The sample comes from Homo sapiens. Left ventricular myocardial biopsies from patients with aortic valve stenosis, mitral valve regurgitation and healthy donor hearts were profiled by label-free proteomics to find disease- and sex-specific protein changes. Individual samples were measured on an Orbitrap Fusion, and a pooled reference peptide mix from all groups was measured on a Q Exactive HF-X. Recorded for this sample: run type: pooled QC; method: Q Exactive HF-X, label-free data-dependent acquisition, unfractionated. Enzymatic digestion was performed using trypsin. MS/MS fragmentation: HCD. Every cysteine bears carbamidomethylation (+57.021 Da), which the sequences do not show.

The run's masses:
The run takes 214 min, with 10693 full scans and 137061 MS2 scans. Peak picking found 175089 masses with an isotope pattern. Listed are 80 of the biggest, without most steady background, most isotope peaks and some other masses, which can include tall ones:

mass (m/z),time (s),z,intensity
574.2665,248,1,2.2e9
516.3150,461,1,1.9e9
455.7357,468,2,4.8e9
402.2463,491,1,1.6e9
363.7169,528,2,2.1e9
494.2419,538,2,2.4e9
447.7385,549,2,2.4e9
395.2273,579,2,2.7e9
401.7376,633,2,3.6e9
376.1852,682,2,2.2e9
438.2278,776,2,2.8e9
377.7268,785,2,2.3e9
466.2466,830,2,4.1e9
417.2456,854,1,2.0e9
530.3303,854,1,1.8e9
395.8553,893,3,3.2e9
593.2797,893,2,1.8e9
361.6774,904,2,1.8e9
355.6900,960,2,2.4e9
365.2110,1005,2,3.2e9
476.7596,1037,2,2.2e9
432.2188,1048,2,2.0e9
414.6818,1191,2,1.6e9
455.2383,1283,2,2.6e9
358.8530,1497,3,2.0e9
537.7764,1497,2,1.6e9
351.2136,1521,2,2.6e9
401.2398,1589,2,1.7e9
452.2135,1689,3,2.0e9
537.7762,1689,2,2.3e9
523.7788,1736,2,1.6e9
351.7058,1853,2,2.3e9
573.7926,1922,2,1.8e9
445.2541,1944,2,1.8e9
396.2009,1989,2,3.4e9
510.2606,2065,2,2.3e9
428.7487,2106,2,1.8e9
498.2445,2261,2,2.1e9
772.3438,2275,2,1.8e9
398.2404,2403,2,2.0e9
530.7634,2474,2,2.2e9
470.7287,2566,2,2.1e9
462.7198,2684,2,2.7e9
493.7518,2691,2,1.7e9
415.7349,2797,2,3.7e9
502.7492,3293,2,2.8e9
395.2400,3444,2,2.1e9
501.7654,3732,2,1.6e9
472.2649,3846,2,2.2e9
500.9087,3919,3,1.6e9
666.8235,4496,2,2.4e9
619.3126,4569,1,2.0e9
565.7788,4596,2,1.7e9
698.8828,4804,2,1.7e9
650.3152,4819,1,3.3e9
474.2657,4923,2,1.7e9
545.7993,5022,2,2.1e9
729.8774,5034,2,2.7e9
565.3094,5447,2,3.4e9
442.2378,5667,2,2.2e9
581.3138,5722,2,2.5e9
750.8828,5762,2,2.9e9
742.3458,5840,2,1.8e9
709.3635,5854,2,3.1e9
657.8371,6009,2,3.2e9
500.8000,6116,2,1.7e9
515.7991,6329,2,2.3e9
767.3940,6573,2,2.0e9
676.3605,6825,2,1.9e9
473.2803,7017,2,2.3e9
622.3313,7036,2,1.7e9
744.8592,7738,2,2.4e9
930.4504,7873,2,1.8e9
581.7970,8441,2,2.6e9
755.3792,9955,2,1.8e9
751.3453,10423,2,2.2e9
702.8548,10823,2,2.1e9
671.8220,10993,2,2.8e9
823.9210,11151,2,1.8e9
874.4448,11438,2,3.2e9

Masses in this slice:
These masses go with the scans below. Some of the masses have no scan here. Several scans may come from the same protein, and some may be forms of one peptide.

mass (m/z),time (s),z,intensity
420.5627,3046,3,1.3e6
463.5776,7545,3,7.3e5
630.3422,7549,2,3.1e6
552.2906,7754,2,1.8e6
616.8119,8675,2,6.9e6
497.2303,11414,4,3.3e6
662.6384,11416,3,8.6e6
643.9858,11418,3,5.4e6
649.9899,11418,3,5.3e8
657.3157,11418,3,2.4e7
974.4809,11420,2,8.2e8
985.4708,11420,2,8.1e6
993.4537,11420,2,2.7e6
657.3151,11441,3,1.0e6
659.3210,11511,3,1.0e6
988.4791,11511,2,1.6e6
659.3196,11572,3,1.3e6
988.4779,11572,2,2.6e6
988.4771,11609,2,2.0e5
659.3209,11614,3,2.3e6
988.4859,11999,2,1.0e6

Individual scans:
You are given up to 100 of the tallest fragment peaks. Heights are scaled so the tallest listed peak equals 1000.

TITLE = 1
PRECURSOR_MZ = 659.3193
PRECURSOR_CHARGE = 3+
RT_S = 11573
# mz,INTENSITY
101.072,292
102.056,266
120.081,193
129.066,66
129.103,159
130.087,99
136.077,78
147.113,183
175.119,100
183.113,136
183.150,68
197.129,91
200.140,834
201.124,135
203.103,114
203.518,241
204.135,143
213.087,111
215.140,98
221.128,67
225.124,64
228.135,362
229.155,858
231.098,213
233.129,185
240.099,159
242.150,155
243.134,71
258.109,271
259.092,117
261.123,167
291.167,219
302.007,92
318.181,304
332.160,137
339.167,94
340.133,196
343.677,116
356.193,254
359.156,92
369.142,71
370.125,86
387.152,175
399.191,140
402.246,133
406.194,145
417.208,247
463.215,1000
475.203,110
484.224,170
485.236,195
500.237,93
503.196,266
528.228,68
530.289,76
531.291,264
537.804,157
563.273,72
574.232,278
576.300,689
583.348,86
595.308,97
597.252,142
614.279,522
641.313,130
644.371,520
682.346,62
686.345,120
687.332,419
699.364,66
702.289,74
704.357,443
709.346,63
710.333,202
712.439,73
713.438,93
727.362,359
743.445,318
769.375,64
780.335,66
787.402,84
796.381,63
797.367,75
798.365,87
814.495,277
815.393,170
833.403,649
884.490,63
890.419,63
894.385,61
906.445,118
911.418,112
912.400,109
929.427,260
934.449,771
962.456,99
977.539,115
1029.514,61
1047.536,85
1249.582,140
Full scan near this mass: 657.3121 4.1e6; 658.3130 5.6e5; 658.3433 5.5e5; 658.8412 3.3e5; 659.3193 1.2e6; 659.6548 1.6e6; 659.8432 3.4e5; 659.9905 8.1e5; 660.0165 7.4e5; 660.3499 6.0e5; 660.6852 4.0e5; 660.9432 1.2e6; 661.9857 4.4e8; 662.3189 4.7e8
Peptide matches:
#1 NLQEEISDLTEQLGS(fo)SGK, 85%
Explained peaks: immonium Q (101.07); immonium E (102.06); y1-H2O (129.10); y1-NH3 (130.09); y1 (147.11); int(IS-H2O) (183.11); int(LT-H2O) (197.13); a2 (200.14); int(IS) (201.12); int(TE-CO) (203.10); y2 (204.14); int(TE-H2O) (213.09); int(LT) (215.14); int(EI-H2O) (225.12); b2 (228.14); int(TE) (231.10); int(QE-H2O) (240.10); int(LQ) (242.15); int(EI) (243.13); int(QE) (258.11); int(EE) (259.09); y3 (291.17); b3-NH3 (339.17); y7-H2O^2+ (343.68); b3 (356.19); int(TEQ) (359.16); int(QEE-H2O) (369.14); int(QEE) (387.15); y4 (406.19); y8^2+ (417.21); y5 (463.22); b4 (485.24); int(LQEE) (500.24); y6 (576.30); b5-NH3 (597.25); b5 (614.28); y7-H2O (686.35); y7-NH3 (687.33); a6 (699.36); y7 (704.36); b6-H2O (709.35); b6-NH3 (710.33); b6 (727.36); b7-H2O (796.38); b7-NH3 (797.37); y8-H2O (815.39); y8 (833.40); b8-H2O (911.42); b8-NH3 (912.40); b8 (929.43); y9 (934.45); y10-H2O (1029.51); y10 (1047.54); y12 (1249.58)

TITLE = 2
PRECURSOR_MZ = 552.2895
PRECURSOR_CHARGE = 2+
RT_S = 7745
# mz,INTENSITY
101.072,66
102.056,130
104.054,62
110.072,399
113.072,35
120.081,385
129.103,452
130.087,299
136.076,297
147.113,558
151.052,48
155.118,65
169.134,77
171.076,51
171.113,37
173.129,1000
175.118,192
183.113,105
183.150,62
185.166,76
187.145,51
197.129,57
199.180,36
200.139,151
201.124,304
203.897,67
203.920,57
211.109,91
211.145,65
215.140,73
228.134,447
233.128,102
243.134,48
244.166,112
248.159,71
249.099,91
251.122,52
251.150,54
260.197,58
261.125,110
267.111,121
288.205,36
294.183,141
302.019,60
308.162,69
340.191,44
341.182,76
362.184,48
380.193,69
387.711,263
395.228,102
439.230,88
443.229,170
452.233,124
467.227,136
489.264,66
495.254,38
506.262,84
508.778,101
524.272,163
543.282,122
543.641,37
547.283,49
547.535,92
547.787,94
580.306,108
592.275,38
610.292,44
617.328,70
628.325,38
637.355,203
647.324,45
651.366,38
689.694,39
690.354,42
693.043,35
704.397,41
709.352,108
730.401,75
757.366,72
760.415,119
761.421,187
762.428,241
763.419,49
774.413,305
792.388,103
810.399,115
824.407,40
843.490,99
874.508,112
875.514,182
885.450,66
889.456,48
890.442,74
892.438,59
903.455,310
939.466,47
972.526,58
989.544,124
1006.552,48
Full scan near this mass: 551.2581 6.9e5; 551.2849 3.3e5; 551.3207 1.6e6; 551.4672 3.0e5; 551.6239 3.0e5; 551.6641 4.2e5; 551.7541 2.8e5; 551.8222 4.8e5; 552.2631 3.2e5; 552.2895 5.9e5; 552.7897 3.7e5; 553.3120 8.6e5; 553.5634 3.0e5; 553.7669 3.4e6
Peptide matches:
#1 SLEHLETFK, 99%
Explained peaks: immonium E (102.06); immonium H (110.07); immonium F (120.08); y1-H2O (129.10); y1-NH3 (130.09); y1 (147.11); a2 (173.13); b2-H2O (183.11); b2 (201.12); int(LE-CO) (215.14); int(LE) (243.13); int(EH-H2O) (249.10); int(HL) (251.15); int(EH) (267.11); y2 (294.18); int(LEH-H2O) (362.18); int(LEH) (380.19); y6^2+ (387.71); y3 (395.23); a4 (439.23); y7-H2O^2+ (443.23); y7^2+ (452.23); b4 (467.23); y4-H2O (506.26); y8^2+ (508.78); y4 (524.27); p-H2O^2+ (543.28); b5 (580.31); y5 (637.36); b6 (709.35); y6 (774.41); b7-H2O (792.39); b7 (810.40); y7-H2O (885.45); y7 (903.46); b8-H2O (939.47)

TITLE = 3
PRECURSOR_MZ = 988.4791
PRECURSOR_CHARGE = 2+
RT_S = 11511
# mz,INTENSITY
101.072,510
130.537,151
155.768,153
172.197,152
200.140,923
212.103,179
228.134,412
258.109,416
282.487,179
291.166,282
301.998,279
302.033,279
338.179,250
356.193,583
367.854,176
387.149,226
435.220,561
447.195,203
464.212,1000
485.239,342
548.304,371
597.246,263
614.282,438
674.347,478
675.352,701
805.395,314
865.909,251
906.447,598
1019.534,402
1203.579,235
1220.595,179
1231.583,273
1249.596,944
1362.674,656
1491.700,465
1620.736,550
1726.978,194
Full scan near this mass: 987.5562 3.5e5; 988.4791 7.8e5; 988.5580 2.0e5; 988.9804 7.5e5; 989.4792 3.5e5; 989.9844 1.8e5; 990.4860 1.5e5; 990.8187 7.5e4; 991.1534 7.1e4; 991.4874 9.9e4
The same neutral mass as scan 1, at another charge. A modification may sit on another residue here, which would move the fragments between the two sites. Shared peaks include that scan's b2, b3, b4, b5, y3 and y12.
Peptide matches:
#1 NLQEEIS(fo)DLTEQLGSSGK, 90%
Explained peaks: immonium Q (101.07); a2 (200.14); b2 (228.13); int(QE) (258.11); y3 (291.17); b3-H2O (338.18); b3 (356.19); int(QEE) (387.15); y5 (435.22); b4 (485.24); y6 (548.30); b5-NH3 (597.25); b5 (614.28); y8 (805.40); y16-H2O^2+ (865.91); y9 (906.45); y10 (1019.53); y12-H2O (1231.58); y12 (1249.60); y13 (1362.67); y14 (1491.70); y15 (1620.74)

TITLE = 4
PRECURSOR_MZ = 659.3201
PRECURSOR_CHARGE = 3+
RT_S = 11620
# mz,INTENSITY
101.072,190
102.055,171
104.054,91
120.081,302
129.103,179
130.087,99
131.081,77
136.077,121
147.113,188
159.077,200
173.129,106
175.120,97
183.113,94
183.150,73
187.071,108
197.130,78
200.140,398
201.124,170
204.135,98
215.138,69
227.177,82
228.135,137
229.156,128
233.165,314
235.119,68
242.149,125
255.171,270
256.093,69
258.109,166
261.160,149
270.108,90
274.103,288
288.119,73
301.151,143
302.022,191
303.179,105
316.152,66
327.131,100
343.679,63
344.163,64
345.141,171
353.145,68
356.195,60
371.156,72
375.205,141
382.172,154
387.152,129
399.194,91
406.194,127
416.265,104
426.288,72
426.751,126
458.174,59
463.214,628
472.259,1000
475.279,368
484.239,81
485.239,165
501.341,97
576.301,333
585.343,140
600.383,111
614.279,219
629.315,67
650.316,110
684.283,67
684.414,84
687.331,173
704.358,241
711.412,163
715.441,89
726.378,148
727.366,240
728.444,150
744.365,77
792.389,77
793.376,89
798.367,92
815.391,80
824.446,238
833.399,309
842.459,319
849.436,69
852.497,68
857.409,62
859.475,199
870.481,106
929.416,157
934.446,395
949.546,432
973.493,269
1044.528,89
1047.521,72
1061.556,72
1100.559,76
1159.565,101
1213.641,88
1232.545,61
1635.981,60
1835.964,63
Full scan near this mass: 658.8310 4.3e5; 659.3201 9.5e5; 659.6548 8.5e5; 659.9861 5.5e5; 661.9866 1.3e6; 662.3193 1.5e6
Same precursor as scan 1. A modification may sit on another residue here, which would move the fragments between the two sites. Shared peaks include that scan's y2, y4, y5, y6, y7, y8, y9 and y10.
Peptide matches:
#1 NLQEEISDLTEQLGSS(fo)GK, 65%
#2 NLQEEISDLTEQLGS(fo)SGK, 25%
The peaks do not settle the modification site.
Explained peaks, assuming the first: immonium Q (101.07); immonium E (102.06); y1-H2O (129.10); y1-NH3 (130.09); y1 (147.11); a2 (200.14); y2 (204.14); b2 (228.14); y3-H2O (301.15); int(ISD) (316.15); y7-H2O^2+ (343.68); y7-NH3^2+ (344.16); b3 (356.20); int(QEE) (387.15); y4 (406.19); y5 (463.21); b4 (485.24); y6 (576.30); b5 (614.28); y7-NH3 (687.33); y7 (704.36); b6 (727.37); y8-H2O (815.39); y8 (833.40); b8 (929.42); y9 (934.45); y10 (1047.52); y12-NH3 (1232.55)

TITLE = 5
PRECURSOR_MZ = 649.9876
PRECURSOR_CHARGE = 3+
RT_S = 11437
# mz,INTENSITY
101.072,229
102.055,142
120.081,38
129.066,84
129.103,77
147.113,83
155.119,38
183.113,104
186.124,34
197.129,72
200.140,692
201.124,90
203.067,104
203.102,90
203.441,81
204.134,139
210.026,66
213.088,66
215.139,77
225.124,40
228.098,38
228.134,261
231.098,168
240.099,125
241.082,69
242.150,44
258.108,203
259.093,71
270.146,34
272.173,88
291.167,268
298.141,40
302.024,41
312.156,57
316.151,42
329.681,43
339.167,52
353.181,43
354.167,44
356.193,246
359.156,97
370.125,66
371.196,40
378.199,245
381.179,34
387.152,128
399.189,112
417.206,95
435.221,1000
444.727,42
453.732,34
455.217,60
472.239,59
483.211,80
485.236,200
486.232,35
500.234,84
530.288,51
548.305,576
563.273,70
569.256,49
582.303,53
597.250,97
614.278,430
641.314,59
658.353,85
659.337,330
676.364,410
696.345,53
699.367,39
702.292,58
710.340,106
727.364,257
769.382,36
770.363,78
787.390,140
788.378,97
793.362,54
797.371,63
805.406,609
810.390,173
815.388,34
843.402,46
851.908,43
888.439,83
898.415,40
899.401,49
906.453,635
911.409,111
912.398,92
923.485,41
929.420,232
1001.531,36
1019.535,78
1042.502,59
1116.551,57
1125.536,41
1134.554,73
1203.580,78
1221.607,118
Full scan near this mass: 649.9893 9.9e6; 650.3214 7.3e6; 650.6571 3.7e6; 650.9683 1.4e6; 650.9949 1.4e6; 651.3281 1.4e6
Compared with scan 1, this peptide measures about 28.00 Da lighter. Shared peaks include scan 1's b3, b4, b5, b6, b8, y1, y2 and y3. Moved by the same mass: that scan's y4 to 378.20, y5 to 435.22, y6 to 548.31, y7 to 676.36, y8 to 805.41.
Peptide matches:
#1 NLQEEISDLTEQLGSSGK, 99%
Explained peaks: immonium Q (101.07); immonium E (102.06); y1-H2O (129.10); y1 (147.11); int(IS-H2O) (183.11); y2-H2O (186.12); int(LT-H2O) (197.13); a2 (200.14); int(IS) (201.12); int(SD) (203.07); int(TE-CO) (203.10); y2 (204.13); int(TE-H2O) (213.09); int(LT) (215.14); b2 (228.13); int(TE) (231.10); int(QE-H2O) (240.10); int(EE-H2O) (241.08); int(LQ) (242.15); int(QE) (258.11); int(EE) (259.09); y3 (291.17); int(ISD-H2O) (298.14); int(ISD) (316.15); y7-H2O^2+ (329.68); b3-NH3 (339.17); int(LQE-H2O) (353.18); b3 (356.19); int(TEQ) (359.16); int(LQE) (371.20); y4 (378.20); int(QEE) (387.15); y5-H2O (417.21); y5 (435.22); y9-H2O^2+ (444.73); y9^2+ (453.73); int(LTEQ) (472.24); b4 (485.24); int(LQEE) (500.23); y6-H2O (530.29); y6 (548.31); b5-NH3 (597.25); b5 (614.28); y7-H2O (658.35); y7-NH3 (659.34); y7 (676.36); a6 (699.37); b6-NH3 (710.34); b6 (727.36); y8-H2O (787.39); y8-NH3 (788.38); b7-NH3 (797.37); y8 (805.41); y16-H2O^2+ (851.91); y9-H2O (888.44); y9 (906.45); b8-H2O (911.41); b8-NH3 (912.40); b8 (929.42); y10-H2O (1001.53); y10 (1019.54); b9 (1042.50); y11-H2O (1116.55); b10-H2O (1125.54); y12-H2O (1203.58); y12 (1221.61)

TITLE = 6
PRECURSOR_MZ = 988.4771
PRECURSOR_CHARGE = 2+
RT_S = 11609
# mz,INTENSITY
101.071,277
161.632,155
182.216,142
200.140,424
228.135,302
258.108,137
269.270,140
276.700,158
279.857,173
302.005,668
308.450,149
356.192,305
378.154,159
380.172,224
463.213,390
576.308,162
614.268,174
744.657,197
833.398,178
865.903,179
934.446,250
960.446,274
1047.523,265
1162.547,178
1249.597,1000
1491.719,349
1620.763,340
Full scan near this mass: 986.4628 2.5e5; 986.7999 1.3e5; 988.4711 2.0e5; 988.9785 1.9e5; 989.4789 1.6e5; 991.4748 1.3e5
Peptide matches:
#1 NLQEEISDLTEQLGS(fo)SGK, 45%
#2 NLQEEISDLTEQLGSS(fo)GK, 45%
The peaks do not settle the modification site.
Explained peaks, assuming the first: immonium Q (101.07); a2 (200.14); b2 (228.14); int(QE) (258.11); b3 (356.19); y5 (463.21); y6 (576.31); b5 (614.27); y8 (833.40); y16-H2O^2+ (865.90); y9 (934.45); y10 (1047.52); y11 (1162.55); y12 (1249.60); y14 (1491.72); y15 (1620.76)

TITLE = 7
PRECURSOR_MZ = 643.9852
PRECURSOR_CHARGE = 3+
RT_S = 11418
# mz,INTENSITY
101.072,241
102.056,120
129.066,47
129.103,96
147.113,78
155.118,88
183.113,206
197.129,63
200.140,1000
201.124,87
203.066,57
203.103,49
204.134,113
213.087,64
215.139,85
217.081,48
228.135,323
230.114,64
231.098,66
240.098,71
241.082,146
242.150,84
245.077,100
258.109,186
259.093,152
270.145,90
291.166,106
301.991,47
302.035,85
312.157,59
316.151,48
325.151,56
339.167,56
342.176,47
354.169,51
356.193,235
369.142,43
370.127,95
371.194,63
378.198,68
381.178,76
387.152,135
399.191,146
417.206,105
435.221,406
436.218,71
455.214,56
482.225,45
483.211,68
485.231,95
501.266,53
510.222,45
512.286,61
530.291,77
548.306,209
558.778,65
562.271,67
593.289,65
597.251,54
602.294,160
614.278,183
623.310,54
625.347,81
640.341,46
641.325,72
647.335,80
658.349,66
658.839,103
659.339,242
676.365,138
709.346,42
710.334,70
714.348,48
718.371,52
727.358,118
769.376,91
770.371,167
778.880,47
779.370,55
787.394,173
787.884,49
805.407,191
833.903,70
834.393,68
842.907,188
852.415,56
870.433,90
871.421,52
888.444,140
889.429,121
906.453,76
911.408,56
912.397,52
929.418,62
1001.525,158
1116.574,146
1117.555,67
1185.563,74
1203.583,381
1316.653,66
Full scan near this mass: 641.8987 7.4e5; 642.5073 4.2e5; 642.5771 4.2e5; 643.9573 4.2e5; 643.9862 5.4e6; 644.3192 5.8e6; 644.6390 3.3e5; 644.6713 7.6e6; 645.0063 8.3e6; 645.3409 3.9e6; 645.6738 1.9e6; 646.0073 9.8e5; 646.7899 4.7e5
Against scan 5, this peptide measures about 18.01 Da lighter. The peaks in common include that scan's y1, y2, y3, y4, y5, y6, y7 and y8. Shifted by that mass: that scan's y9 to 888.44, y10 to 1001.53, y12 to 1203.58.
Peptide matches:
#1 NLQEEISDLT(-h2o)EQLGSSGK, 60%
#2 NLQEEISDLTE(-h2o)QLGSSGK, 25%
The peaks do not settle the modification site.
Explained peaks, assuming the first: immonium Q (101.07); immonium E (102.06); y1-H2O (129.10); y1 (147.11); int(IS-H2O) (183.11); int(LT(-h2o)) (197.13); a2 (200.14); int(IS) (201.12); int(SD) (203.07); y2 (204.13); int(T(-h2o)E) (213.09); b2 (228.14); int(QE-CO) (230.11); int(EE-CO) (231.10); int(QE-H2O) (240.10); int(EE-H2O) (241.08); int(LQ) (242.15); int(QE) (258.11); int(EE) (259.09); y3 (291.17); int(DLT(-h2o)) (312.16); int(ISD) (316.15); b3-NH3 (339.17); b3 (356.19); int(QEE-H2O) (369.14); int(LQE) (371.19); y4 (378.20); int(QEE) (387.15); int(SDLT(-h2o)) (399.19); y5-H2O (417.21); y5 (435.22); y9-NH3^2+ (436.22); b4 (485.23); y10^2+ (501.27); y6-H2O (530.29); y6 (548.31); y11^2+ (558.78); y12-H2O^2+ (593.29); b5-NH3 (597.25); y12^2+ (602.29); b5 (614.28); y7-H2O (658.35); y13^2+ (658.84); y7-NH3 (659.34); y7 (676.37); b6-H2O (709.35); b6-NH3 (710.33); y14-H2O^2+ (714.35); b6 (727.36); y15-H2O^2+ (778.88); y15-NH3^2+ (779.37); y8-H2O (787.39); y15^2+ (787.88); y8 (805.41); y16-H2O^2+ (842.91); y9-H2O (870.43); y9-NH3 (871.42); y9 (888.44); b8-H2O (911.41); b8-NH3 (912.40); b8 (929.42); y10 (1001.53); y12-H2O (1185.56); y12 (1203.58); y13 (1316.65)

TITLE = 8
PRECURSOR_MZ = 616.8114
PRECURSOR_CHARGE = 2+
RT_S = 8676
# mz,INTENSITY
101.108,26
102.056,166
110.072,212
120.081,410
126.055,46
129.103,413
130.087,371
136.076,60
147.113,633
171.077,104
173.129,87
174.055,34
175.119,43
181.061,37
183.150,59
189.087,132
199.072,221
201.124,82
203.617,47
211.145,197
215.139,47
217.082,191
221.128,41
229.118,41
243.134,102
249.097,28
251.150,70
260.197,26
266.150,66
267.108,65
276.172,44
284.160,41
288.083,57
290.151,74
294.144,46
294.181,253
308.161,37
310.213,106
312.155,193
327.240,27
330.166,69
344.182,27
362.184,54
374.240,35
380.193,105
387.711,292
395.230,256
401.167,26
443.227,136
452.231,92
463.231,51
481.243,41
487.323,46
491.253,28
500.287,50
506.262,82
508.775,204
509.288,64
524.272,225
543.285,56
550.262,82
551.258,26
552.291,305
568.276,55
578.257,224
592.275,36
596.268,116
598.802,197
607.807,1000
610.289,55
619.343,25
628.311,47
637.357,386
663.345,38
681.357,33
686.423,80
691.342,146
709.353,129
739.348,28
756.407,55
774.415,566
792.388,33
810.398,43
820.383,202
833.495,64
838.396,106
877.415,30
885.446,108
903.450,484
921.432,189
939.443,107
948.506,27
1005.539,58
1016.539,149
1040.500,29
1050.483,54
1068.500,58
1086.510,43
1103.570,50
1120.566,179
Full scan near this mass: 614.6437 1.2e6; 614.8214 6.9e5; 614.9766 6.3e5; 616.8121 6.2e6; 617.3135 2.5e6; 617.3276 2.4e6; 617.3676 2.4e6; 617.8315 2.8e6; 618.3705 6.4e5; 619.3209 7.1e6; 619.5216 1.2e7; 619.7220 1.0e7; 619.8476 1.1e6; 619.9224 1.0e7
Relative to scan 2, this peptide measures about 129.04 Da heavier. Recurring here: that scan's y3, y4, y5, y6, y6^2+, y7, y7^2+ and y8^2+. Shifted by that mass: that scan's b2 to 330.17 (b3 here), b4 to 596.27 (b5 here), b5 to 709.35 (b6 here), b6 to 838.40 (b7 here), b7 to 939.44 (b8 here).
Peptide matches:
#1 ESLEHLETFK, 99%
Explained peaks: immonium K (101.11); a1 (102.06); immonium H (110.07); immonium F (120.08); y1-H2O (129.10); y1-NH3 (130.09); y1 (147.11); int(SL-CO) (173.13); a2 (189.09); b2-H2O (199.07); int(SL) (201.12); int(LE-CO) (215.14); b2 (217.08); int(LE) (243.13); int(EH-H2O) (249.10); int(HL) (251.15); int(EH) (267.11); y2-H2O (276.17); y2 (294.18); b3-H2O (312.16); b3 (330.17); int(LET) (344.18); int(LEH-H2O) (362.18); int(LEH) (380.19); y6^2+ (387.71); y3 (395.23); y7-H2O^2+ (443.23); y7^2+ (452.23); int(HLET) (481.24); int(LETF) (491.25); y4-H2O (506.26); y8^2+ (508.78); y4 (524.27); y9-H2O^2+ (543.29); y9^2+ (552.29); a5 (568.28); b5-H2O (578.26); b5 (596.27); p-H2O^2+ (607.81); y5-H2O (619.34); y5 (637.36); a6 (681.36); b6-H2O (691.34); b6 (709.35); y6-H2O (756.41); y6 (774.42); a7 (810.40); b7-H2O (820.38); b7 (838.40); y7-H2O (885.45); y7 (903.45); b8-H2O (921.43); b8 (939.44); y8 (1016.54); b9-H2O (1068.50); b9 (1086.51); y9 (1103.57)

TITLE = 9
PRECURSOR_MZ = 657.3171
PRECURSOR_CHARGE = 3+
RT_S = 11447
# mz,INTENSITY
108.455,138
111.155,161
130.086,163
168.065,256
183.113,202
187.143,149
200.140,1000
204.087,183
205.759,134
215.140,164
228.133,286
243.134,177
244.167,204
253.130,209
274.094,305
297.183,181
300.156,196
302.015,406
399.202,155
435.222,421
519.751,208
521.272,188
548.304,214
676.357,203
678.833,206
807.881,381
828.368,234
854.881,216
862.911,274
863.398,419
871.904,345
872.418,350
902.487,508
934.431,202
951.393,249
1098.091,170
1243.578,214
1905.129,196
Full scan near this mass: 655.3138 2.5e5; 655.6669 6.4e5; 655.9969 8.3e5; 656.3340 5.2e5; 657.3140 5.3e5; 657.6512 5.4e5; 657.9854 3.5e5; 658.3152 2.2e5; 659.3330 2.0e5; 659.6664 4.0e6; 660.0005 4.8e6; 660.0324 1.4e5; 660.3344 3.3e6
Peptide matches:
#1 NLQEEISDLTEQLGSSGK, carrying a sodium ion in place of a proton (+21.982 Da) at an undetermined site, 40%
Explained peaks: y1-NH3 (130.09); int(LT-CO) (187.14); a2 (200.14); int(LT) (215.14); b2 (228.13); int(EI) (243.13); y5 (435.22); y10^2+ (521.27); y6 (548.30); y7 (676.36); y13^2+ (678.83); y15^2+ (807.88); y16-H2O^2+ (862.91); y16-NH3^2+ (863.40); y16^2+ (871.90); y12 (1243.58)

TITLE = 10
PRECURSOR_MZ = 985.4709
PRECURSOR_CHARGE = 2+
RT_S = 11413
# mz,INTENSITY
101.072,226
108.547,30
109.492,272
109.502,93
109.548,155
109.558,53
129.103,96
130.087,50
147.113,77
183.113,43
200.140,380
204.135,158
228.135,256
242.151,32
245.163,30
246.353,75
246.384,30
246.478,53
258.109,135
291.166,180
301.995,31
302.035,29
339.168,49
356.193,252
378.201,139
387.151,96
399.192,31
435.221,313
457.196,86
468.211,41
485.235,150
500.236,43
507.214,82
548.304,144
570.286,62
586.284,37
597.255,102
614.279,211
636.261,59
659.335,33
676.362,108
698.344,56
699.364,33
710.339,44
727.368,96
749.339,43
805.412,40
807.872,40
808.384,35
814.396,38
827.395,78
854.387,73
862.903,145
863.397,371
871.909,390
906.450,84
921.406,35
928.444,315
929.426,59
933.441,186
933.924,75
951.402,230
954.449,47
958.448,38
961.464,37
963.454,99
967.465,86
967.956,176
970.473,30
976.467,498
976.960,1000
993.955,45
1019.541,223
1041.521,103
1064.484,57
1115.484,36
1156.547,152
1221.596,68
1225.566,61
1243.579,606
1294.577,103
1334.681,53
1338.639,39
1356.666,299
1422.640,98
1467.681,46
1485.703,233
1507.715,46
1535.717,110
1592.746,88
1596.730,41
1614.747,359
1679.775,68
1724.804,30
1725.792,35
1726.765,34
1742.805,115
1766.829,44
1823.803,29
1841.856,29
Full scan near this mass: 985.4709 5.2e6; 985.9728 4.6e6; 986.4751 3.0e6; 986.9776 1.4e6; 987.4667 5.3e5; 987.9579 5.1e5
Compared with scan 5, the neutral mass is about 21.99 Da heavier. The peaks in common include scan 5's y3, y4, y5, y6, y7, y8, y9 and y10. Moved by the same mass: scan 5's b8 to 951.40, b9 to 1064.48, y12 to 1243.58.
Peptide matches:
#1 NLQEEISDLTEQLGSSGK + a sodium ion in place of a proton (+21.982 Da) (site open), 90%
Explained peaks: immonium Q (101.07); y1-H2O (129.10); y1-NH3 (130.09); y1 (147.11); a2 (200.14); y2 (204.14); b2 (228.14); int(LQ) (242.15); int(QE) (258.11); y3 (291.17); b3-NH3 (339.17); b3 (356.19); y4 (378.20); int(QEE) (387.15); y5 (435.22); b4-NH3 (468.21); b4 (485.24); int(LQEE) (500.24); y6 (548.30); a5 (586.28); b5-NH3 (597.26); b5 (614.28); y7-NH3 (659.34); y7 (676.36); a6 (699.36); b6-NH3 (710.34); b6 (727.37); y8 (805.41); y15^2+ (807.87); b7 (814.40); y16-H2O^2+ (862.90); y16-NH3^2+ (863.40); y16^2+ (871.91); y9 (906.45); y17^2+ (928.44); b8 (951.40); p-H2O^2+ (976.47); p-NH3^2+ (976.96); y10 (1019.54); b9 (1064.48); y11 (1156.55); y12-H2O (1225.57); y12 (1243.58); b11 (1294.58); y13-H2O (1338.64); y13 (1356.67); b12 (1422.64); y14-H2O (1467.68); y14 (1485.70); b13 (1535.72); b14 (1592.75); y15-H2O (1596.73); y15 (1614.75); b15 (1679.78); y16-H2O (1724.80); y16-NH3 (1725.79); y16 (1742.81); b16 (1766.83)

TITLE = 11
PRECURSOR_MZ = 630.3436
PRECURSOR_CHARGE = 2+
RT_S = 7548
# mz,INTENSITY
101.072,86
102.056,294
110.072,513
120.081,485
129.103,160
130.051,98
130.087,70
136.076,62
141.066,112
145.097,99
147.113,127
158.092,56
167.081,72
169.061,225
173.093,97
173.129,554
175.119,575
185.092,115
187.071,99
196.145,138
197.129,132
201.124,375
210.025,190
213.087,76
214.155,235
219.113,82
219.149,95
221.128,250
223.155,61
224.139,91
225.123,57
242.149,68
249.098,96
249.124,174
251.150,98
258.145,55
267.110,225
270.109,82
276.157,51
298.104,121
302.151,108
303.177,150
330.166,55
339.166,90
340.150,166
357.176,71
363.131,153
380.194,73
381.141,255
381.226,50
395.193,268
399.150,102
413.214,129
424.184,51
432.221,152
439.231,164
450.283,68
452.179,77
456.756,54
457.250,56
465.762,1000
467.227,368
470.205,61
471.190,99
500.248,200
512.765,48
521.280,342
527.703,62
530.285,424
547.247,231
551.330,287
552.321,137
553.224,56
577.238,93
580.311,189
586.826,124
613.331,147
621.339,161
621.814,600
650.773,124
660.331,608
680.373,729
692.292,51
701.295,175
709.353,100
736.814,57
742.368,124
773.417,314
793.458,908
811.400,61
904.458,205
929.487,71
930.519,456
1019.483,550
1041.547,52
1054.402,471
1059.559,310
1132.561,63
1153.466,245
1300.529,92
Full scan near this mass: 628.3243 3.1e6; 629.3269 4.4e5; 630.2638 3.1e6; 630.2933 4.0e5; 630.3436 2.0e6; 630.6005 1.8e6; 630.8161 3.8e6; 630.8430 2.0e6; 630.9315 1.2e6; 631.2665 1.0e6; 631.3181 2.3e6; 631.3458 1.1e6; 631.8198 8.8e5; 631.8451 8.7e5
Compared with scan 2, the neutral mass is about 156.11 Da heavier. The peaks in common include scan 2's b2, b4, b5 and b6. Moved by the same mass: scan 2's y2 to 450.28 (y3 here), y3 to 551.33 (y4 here), y4 to 680.37 (y5 here), y5 to 793.46 (y6 here), y6 to 930.52 (y7 here).
Peptide matches:
#1 SLEHLETFKR, 99%
Explained peaks: immonium E (102.06); immonium H (110.07); immonium F (120.08); y1-NH3 (158.09); a2 (173.13); y1 (175.12); b2 (201.12); int(TF-CO) (221.13); int(HL-CO) (223.16); int(EH-H2O) (249.10); int(TF) (249.12); int(HL) (251.15); int(EH) (267.11); b3 (330.17); int(LEH) (380.19); a4 (439.23); y3 (450.28); y7-H2O^2+ (456.76); y7-NH3^2+ (457.25); y7^2+ (465.76); b4 (467.23); y8-H2O^2+ (521.28); y8^2+ (530.29); y4 (551.33); b5 (580.31); y9^2+ (586.83); p-H2O^2+ (621.34); y5 (680.37); b6 (709.35); y6 (793.46); y7 (930.52); y8-H2O (1041.55); y8 (1059.56)

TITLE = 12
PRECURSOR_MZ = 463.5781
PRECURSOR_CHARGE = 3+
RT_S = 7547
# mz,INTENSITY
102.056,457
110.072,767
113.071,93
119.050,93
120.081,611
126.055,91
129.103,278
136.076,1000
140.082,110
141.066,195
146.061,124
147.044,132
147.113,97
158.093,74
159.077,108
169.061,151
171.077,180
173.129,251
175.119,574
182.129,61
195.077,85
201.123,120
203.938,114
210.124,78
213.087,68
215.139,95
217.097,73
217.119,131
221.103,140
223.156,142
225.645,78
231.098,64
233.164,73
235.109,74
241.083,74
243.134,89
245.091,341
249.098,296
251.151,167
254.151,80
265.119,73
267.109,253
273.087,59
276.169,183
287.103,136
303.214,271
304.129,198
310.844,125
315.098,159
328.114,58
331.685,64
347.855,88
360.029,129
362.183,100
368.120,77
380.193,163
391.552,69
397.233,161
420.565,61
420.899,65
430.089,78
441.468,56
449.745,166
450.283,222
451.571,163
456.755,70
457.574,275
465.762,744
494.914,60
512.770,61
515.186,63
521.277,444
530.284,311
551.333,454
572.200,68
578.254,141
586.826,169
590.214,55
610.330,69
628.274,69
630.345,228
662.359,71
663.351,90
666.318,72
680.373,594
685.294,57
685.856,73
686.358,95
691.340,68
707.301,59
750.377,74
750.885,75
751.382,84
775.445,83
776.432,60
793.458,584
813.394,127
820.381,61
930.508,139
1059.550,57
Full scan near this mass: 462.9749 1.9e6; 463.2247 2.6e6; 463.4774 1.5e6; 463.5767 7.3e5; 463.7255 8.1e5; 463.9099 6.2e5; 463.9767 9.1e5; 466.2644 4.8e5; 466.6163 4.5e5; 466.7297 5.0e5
Against scan 11, this peptide measures about 129.04 Da heavier. Shared peaks include that scan's y3, y4, y5, y6, y7^2+, y8, y8^2+ and y9^2+.
Peptide matches:
#1 ESLEHLETFKR, 99%
Explained peaks: a1 (102.06); immonium H (110.07); immonium F (120.08); y1-NH3 (158.09); int(SL-CO) (173.13); y1 (175.12); int(SL) (201.12); int(ET-H2O) (213.09); int(LE-CO) (215.14); int(HL-CO) (223.16); y3^2+ (225.65); int(ET) (231.10); int(LE) (243.13); int(EH-H2O) (249.10); int(HL) (251.15); int(EH) (267.11); y4^2+ (276.17); y2 (303.21); y5-H2O^2+ (331.69); int(LEH-H2O) (362.18); int(LEH) (380.19); y9^3+ (391.55); y6^2+ (397.23); y10^3+ (420.57); y10^3+ isotope (420.90); y3 (450.28); y7-H2O^2+ (456.76); p-H2O^3+ (457.57); y7^2+ (465.76); y8-H2O^2+ (521.28); y8^2+ (530.28); y4 (551.33); b5-H2O (578.25); y9^2+ (586.83); y10^2+ (630.35); y5-H2O (662.36); y5-NH3 (663.35); y5 (680.37); b6-H2O (691.34); y6-H2O (775.45); y6-NH3 (776.43); y6 (793.46); b7-H2O (820.38); y8 (1059.55)

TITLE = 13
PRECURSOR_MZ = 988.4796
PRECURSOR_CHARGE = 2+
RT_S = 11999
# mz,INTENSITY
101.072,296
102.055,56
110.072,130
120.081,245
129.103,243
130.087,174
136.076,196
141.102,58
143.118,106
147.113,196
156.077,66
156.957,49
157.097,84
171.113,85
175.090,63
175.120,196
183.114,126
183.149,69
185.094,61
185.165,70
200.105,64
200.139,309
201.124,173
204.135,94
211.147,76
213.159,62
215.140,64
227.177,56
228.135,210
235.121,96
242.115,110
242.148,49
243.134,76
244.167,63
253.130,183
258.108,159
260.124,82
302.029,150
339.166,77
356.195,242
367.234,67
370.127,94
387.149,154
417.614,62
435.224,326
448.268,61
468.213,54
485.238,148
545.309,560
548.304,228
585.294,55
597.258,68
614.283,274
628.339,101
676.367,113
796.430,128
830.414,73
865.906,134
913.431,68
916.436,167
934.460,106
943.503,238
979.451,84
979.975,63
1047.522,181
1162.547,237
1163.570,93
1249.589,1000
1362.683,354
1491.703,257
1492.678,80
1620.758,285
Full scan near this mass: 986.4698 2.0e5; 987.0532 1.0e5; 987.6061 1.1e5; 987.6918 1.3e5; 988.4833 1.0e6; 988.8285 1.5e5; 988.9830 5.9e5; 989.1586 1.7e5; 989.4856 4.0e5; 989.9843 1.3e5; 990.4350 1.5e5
Same precursor as scan 3, but 8 min later. A modification may sit on another residue here, which would move the fragments between the two sites. Recurring here: that scan's b4, b5, y5, y6, y12, y13, y14 and y15.
Peptide matches:
#1 NLQEEISDLT(fo)EQLGSSGK, 85%
Explained peaks: immonium Q (101.07); immonium E (102.06); y1-H2O (129.10); y1-NH3 (130.09); int(LG-CO) (143.12); y1 (147.11); int(LG) (171.11); int(IS-H2O) (183.11); a2 (200.14); int(IS) (201.12); y2 (204.14); int(EI-CO) (215.14); b2 (228.14); int(EI) (243.13); int(QE) (258.11); b3-NH3 (339.17); b3 (356.20); int(QEE) (387.15); y5 (435.22); b4-NH3 (468.21); b4 (485.24); y6 (548.30); b5-NH3 (597.26); b5 (614.28); y7 (676.37); y16-H2O^2+ (865.91); y9-H2O (916.44); y9 (934.46); p-NH3^2+ (979.98); y10 (1047.52); y11 (1162.55); y12 (1249.59); y13 (1362.68); y14 (1491.70); y15 (1620.76)

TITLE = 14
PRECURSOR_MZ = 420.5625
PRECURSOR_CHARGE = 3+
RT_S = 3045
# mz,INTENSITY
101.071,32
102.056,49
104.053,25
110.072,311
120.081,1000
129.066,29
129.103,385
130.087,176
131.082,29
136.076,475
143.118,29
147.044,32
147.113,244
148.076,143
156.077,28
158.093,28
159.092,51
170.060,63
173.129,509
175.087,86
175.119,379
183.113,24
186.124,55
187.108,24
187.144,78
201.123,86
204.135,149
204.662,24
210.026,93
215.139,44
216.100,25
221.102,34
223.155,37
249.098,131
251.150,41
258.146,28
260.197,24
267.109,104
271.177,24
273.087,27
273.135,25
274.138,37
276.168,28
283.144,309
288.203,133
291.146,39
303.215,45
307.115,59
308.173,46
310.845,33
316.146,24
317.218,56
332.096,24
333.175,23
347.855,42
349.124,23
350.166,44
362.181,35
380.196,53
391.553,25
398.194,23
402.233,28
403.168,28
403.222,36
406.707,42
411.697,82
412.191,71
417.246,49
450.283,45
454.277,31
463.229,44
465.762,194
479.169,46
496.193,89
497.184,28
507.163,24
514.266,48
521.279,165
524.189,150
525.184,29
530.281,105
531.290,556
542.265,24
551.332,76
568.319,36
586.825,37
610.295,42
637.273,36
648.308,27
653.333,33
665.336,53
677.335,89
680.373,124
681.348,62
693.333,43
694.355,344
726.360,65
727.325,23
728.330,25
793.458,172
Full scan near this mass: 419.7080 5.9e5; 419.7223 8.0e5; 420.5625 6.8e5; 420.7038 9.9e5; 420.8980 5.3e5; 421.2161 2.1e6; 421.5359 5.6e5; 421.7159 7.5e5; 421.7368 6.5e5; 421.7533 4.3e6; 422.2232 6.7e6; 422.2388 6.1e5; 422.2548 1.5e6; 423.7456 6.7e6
The same neutral mass as scan 11, in a different charge state, but 75 min earlier. Shared peaks include that scan's y1, y3, y4, y5, y6, y7^2+, y8^2+ and y9^2+.
Peptide matches:
#1 SLEHLETFKR, 99%
Explained peaks: immonium E (102.06); immonium H (110.07); immonium F (120.08); y1-NH3 (158.09); a2 (173.13); y1 (175.12); b2-H2O (183.11); b2 (201.12); y4^2+ (276.17); y2 (303.22); y7^3+ (310.85); int(LEH-H2O) (362.18); int(LEH) (380.20); y9^3+ (391.55); y3 (450.28); y7^2+ (465.76); y8-H2O^2+ (521.28); y8^2+ (530.28); y4 (551.33); y9^2+ (586.83); y5 (680.37); y6 (793.46)

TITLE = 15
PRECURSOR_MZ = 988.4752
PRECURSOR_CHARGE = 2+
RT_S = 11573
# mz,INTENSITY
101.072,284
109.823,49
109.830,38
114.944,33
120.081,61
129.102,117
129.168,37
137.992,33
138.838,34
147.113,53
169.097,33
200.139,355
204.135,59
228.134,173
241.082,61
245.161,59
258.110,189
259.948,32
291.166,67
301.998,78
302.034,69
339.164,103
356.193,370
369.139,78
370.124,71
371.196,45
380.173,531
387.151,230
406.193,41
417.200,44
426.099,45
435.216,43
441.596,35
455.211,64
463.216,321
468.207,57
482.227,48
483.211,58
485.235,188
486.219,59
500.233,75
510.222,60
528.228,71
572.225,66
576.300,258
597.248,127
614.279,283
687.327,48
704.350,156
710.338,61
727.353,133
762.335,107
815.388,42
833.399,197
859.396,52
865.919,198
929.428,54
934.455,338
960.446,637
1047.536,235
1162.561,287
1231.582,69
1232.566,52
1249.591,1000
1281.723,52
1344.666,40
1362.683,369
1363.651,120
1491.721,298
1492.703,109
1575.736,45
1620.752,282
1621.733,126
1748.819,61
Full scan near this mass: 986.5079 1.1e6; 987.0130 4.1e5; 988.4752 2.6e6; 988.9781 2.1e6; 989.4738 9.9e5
The same neutral mass as scan 1, at another charge and at about the same time. The peaks in common include that scan's y4, y5, y6, y7, y8, y9, y10 and y12.
Peptide matches:
#1 NLQEEISDLTEQLGS(fo)SGK, 85%
Explained peaks: immonium Q (101.07); y1-H2O (129.10); y1 (147.11); a2 (200.14); y2 (204.14); b2 (228.13); int(QE) (258.11); y3 (291.17); b3-NH3 (339.16); b3 (356.19); int(QEE-H2O) (369.14); int(LQE) (371.20); int(QEE) (387.15); y4 (406.19); int(SDLT) (417.20); y5 (463.22); b4-NH3 (468.21); b4 (485.24); int(LQEE) (500.23); y6 (576.30); b5-NH3 (597.25); b5 (614.28); y7-NH3 (687.33); y7 (704.35); b6-NH3 (710.34); b6 (727.35); y8-H2O (815.39); y8 (833.40); y16-H2O^2+ (865.92); b8 (929.43); y9 (934.46); y10 (1047.54); y11 (1162.56); y12-H2O (1231.58); y12-NH3 (1232.57); y12 (1249.59); y13-H2O (1344.67); y13 (1362.68); y14 (1491.72); y15 (1620.75); y16 (1748.82)

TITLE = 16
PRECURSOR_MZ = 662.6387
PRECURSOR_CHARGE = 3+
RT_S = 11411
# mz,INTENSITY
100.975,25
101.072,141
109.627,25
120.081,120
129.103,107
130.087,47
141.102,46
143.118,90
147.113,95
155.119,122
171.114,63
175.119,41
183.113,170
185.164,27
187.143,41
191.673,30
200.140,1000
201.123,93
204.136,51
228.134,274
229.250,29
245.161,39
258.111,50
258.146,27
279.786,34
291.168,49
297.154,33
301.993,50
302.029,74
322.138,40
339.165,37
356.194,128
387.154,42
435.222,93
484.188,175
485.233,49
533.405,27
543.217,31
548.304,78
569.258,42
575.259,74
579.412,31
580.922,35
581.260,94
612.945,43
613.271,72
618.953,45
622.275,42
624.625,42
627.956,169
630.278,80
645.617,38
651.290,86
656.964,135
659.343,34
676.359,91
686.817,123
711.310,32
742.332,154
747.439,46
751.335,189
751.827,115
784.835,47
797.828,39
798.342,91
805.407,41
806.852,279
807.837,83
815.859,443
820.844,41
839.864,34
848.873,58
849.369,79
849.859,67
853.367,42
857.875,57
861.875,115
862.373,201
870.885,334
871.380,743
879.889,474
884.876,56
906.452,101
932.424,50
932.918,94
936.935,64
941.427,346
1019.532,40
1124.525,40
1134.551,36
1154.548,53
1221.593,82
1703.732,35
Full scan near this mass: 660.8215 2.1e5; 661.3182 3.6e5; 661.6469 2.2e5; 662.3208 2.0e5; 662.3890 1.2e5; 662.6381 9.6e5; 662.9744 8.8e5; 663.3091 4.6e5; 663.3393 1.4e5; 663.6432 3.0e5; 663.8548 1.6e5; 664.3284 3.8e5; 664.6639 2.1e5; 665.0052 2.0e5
Compared with scan 5, this peptide measures about 37.95 Da heavier. Recurring here: that scan's y2, y3, y5, y6, y7, y8, y9 and y10.
Peptide matches:
#1 NLQEEISDLTEQLGSSGK plus a calcium ion in place of two protons (+37.947 Da), site not determined, 90%
Explained peaks: immonium Q (101.07); y1-H2O (129.10); y1-NH3 (130.09); int(LG-CO) (143.12); y1 (147.11); int(LG) (171.11); int(IS-H2O) (183.11); a2 (200.14); int(IS) (201.12); y2 (204.14); b2 (228.13); int(QE) (258.11); int(LGS) (258.15); y3 (291.17); b3-NH3 (339.17); b3 (356.19); int(QEE) (387.15); y5 (435.22); b4 (485.23); y6 (548.30); y17^3+ (624.63); y12^2+ (630.28); p-NH3^3+ (656.96); y7-NH3 (659.34); y7 (676.36); y13^2+ (686.82); y14-H2O^2+ (742.33); y14^2+ (751.34); y8 (805.41); y15-H2O^2+ (806.85); y15^2+ (815.86); y16-H2O^2+ (870.89); y16-NH3^2+ (871.38); y16^2+ (879.89); y9 (906.45); y10 (1019.53)

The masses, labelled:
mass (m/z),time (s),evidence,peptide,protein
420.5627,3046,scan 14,SLEHLETFKR,MYH7 (or a close relative)
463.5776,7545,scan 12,ESLEHLETFKR,MYH7 (or a close relative)
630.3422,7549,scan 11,SLEHLETFKR,MYH7 (or a close relative)
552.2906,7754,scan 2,SLEHLETFK,MYH7 (or a close relative)
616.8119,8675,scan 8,ESLEHLETFK,MYH7 (or a close relative)
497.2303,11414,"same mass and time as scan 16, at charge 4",NLQEEISDLTEQLGSSGK with a calcium ion in place of two protons (+37.947 Da) (unlocalised),MYH7
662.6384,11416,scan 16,NLQEEISDLTEQLGSSGK with a calcium ion in place of two protons (+37.947 Da) (unlocalised),MYH7
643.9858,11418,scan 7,NLQEEISDLT(-h2o)EQLGSSGK (site uncertain),MYH7
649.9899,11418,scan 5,NLQEEISDLTEQLGSSGK,MYH7
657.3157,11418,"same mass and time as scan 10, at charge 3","NLQEEISDLTEQLGSSGK, carrying a sodium ion in place of a proton (+21.982 Da) at an undetermined site",MYH7
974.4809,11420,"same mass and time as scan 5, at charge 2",NLQEEISDLTEQLGSSGK,MYH7
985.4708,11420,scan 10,NLQEEISDLTEQLGSSGK with a sodium ion in place of a proton (+21.982 Da); the site is not settled,MYH7
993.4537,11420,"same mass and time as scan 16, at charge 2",NLQEEISDLTEQLGSSGK with a calcium ion in place of two protons (+37.947 Da); the site is not settled,MYH7
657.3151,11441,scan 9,"NLQEEISDLTEQLGSSGK plus a sodium ion in place of a proton (+21.982 Da), site not determined (only a guess)","MYH7, if the peptide is right"
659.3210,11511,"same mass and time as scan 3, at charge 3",NLQEEIS(fo)DLTEQLGSSGK,MYH7
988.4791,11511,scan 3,NLQEEIS(fo)DLTEQLGSSGK,MYH7
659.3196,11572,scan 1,NLQEEISDLTEQLGS(fo)SGK,MYH7
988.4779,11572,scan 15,NLQEEISDLTEQLGS(fo)SGK,MYH7
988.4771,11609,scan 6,NLQEEISDLTEQLGS(fo)SGK (site uncertain),MYH7
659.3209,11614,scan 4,NLQEEISDLTEQLGSS(fo)GK (site uncertain),MYH7
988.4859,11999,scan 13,NLQEEISDLT(fo)EQLGSSGK,MYH7

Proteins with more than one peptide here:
- Scans 1, 2, 3, 4, 5, 6, 7, 8, 10, 11, 12, 13, 14, 15 and 16: 5 peptides of Myosin-7 (MYH7, P12883). These scans cover residues 1490-1500 and 1504-1521 of its 1935 residues. 4 of the peptides could also come from a close relative. Scan 9 may belong here too.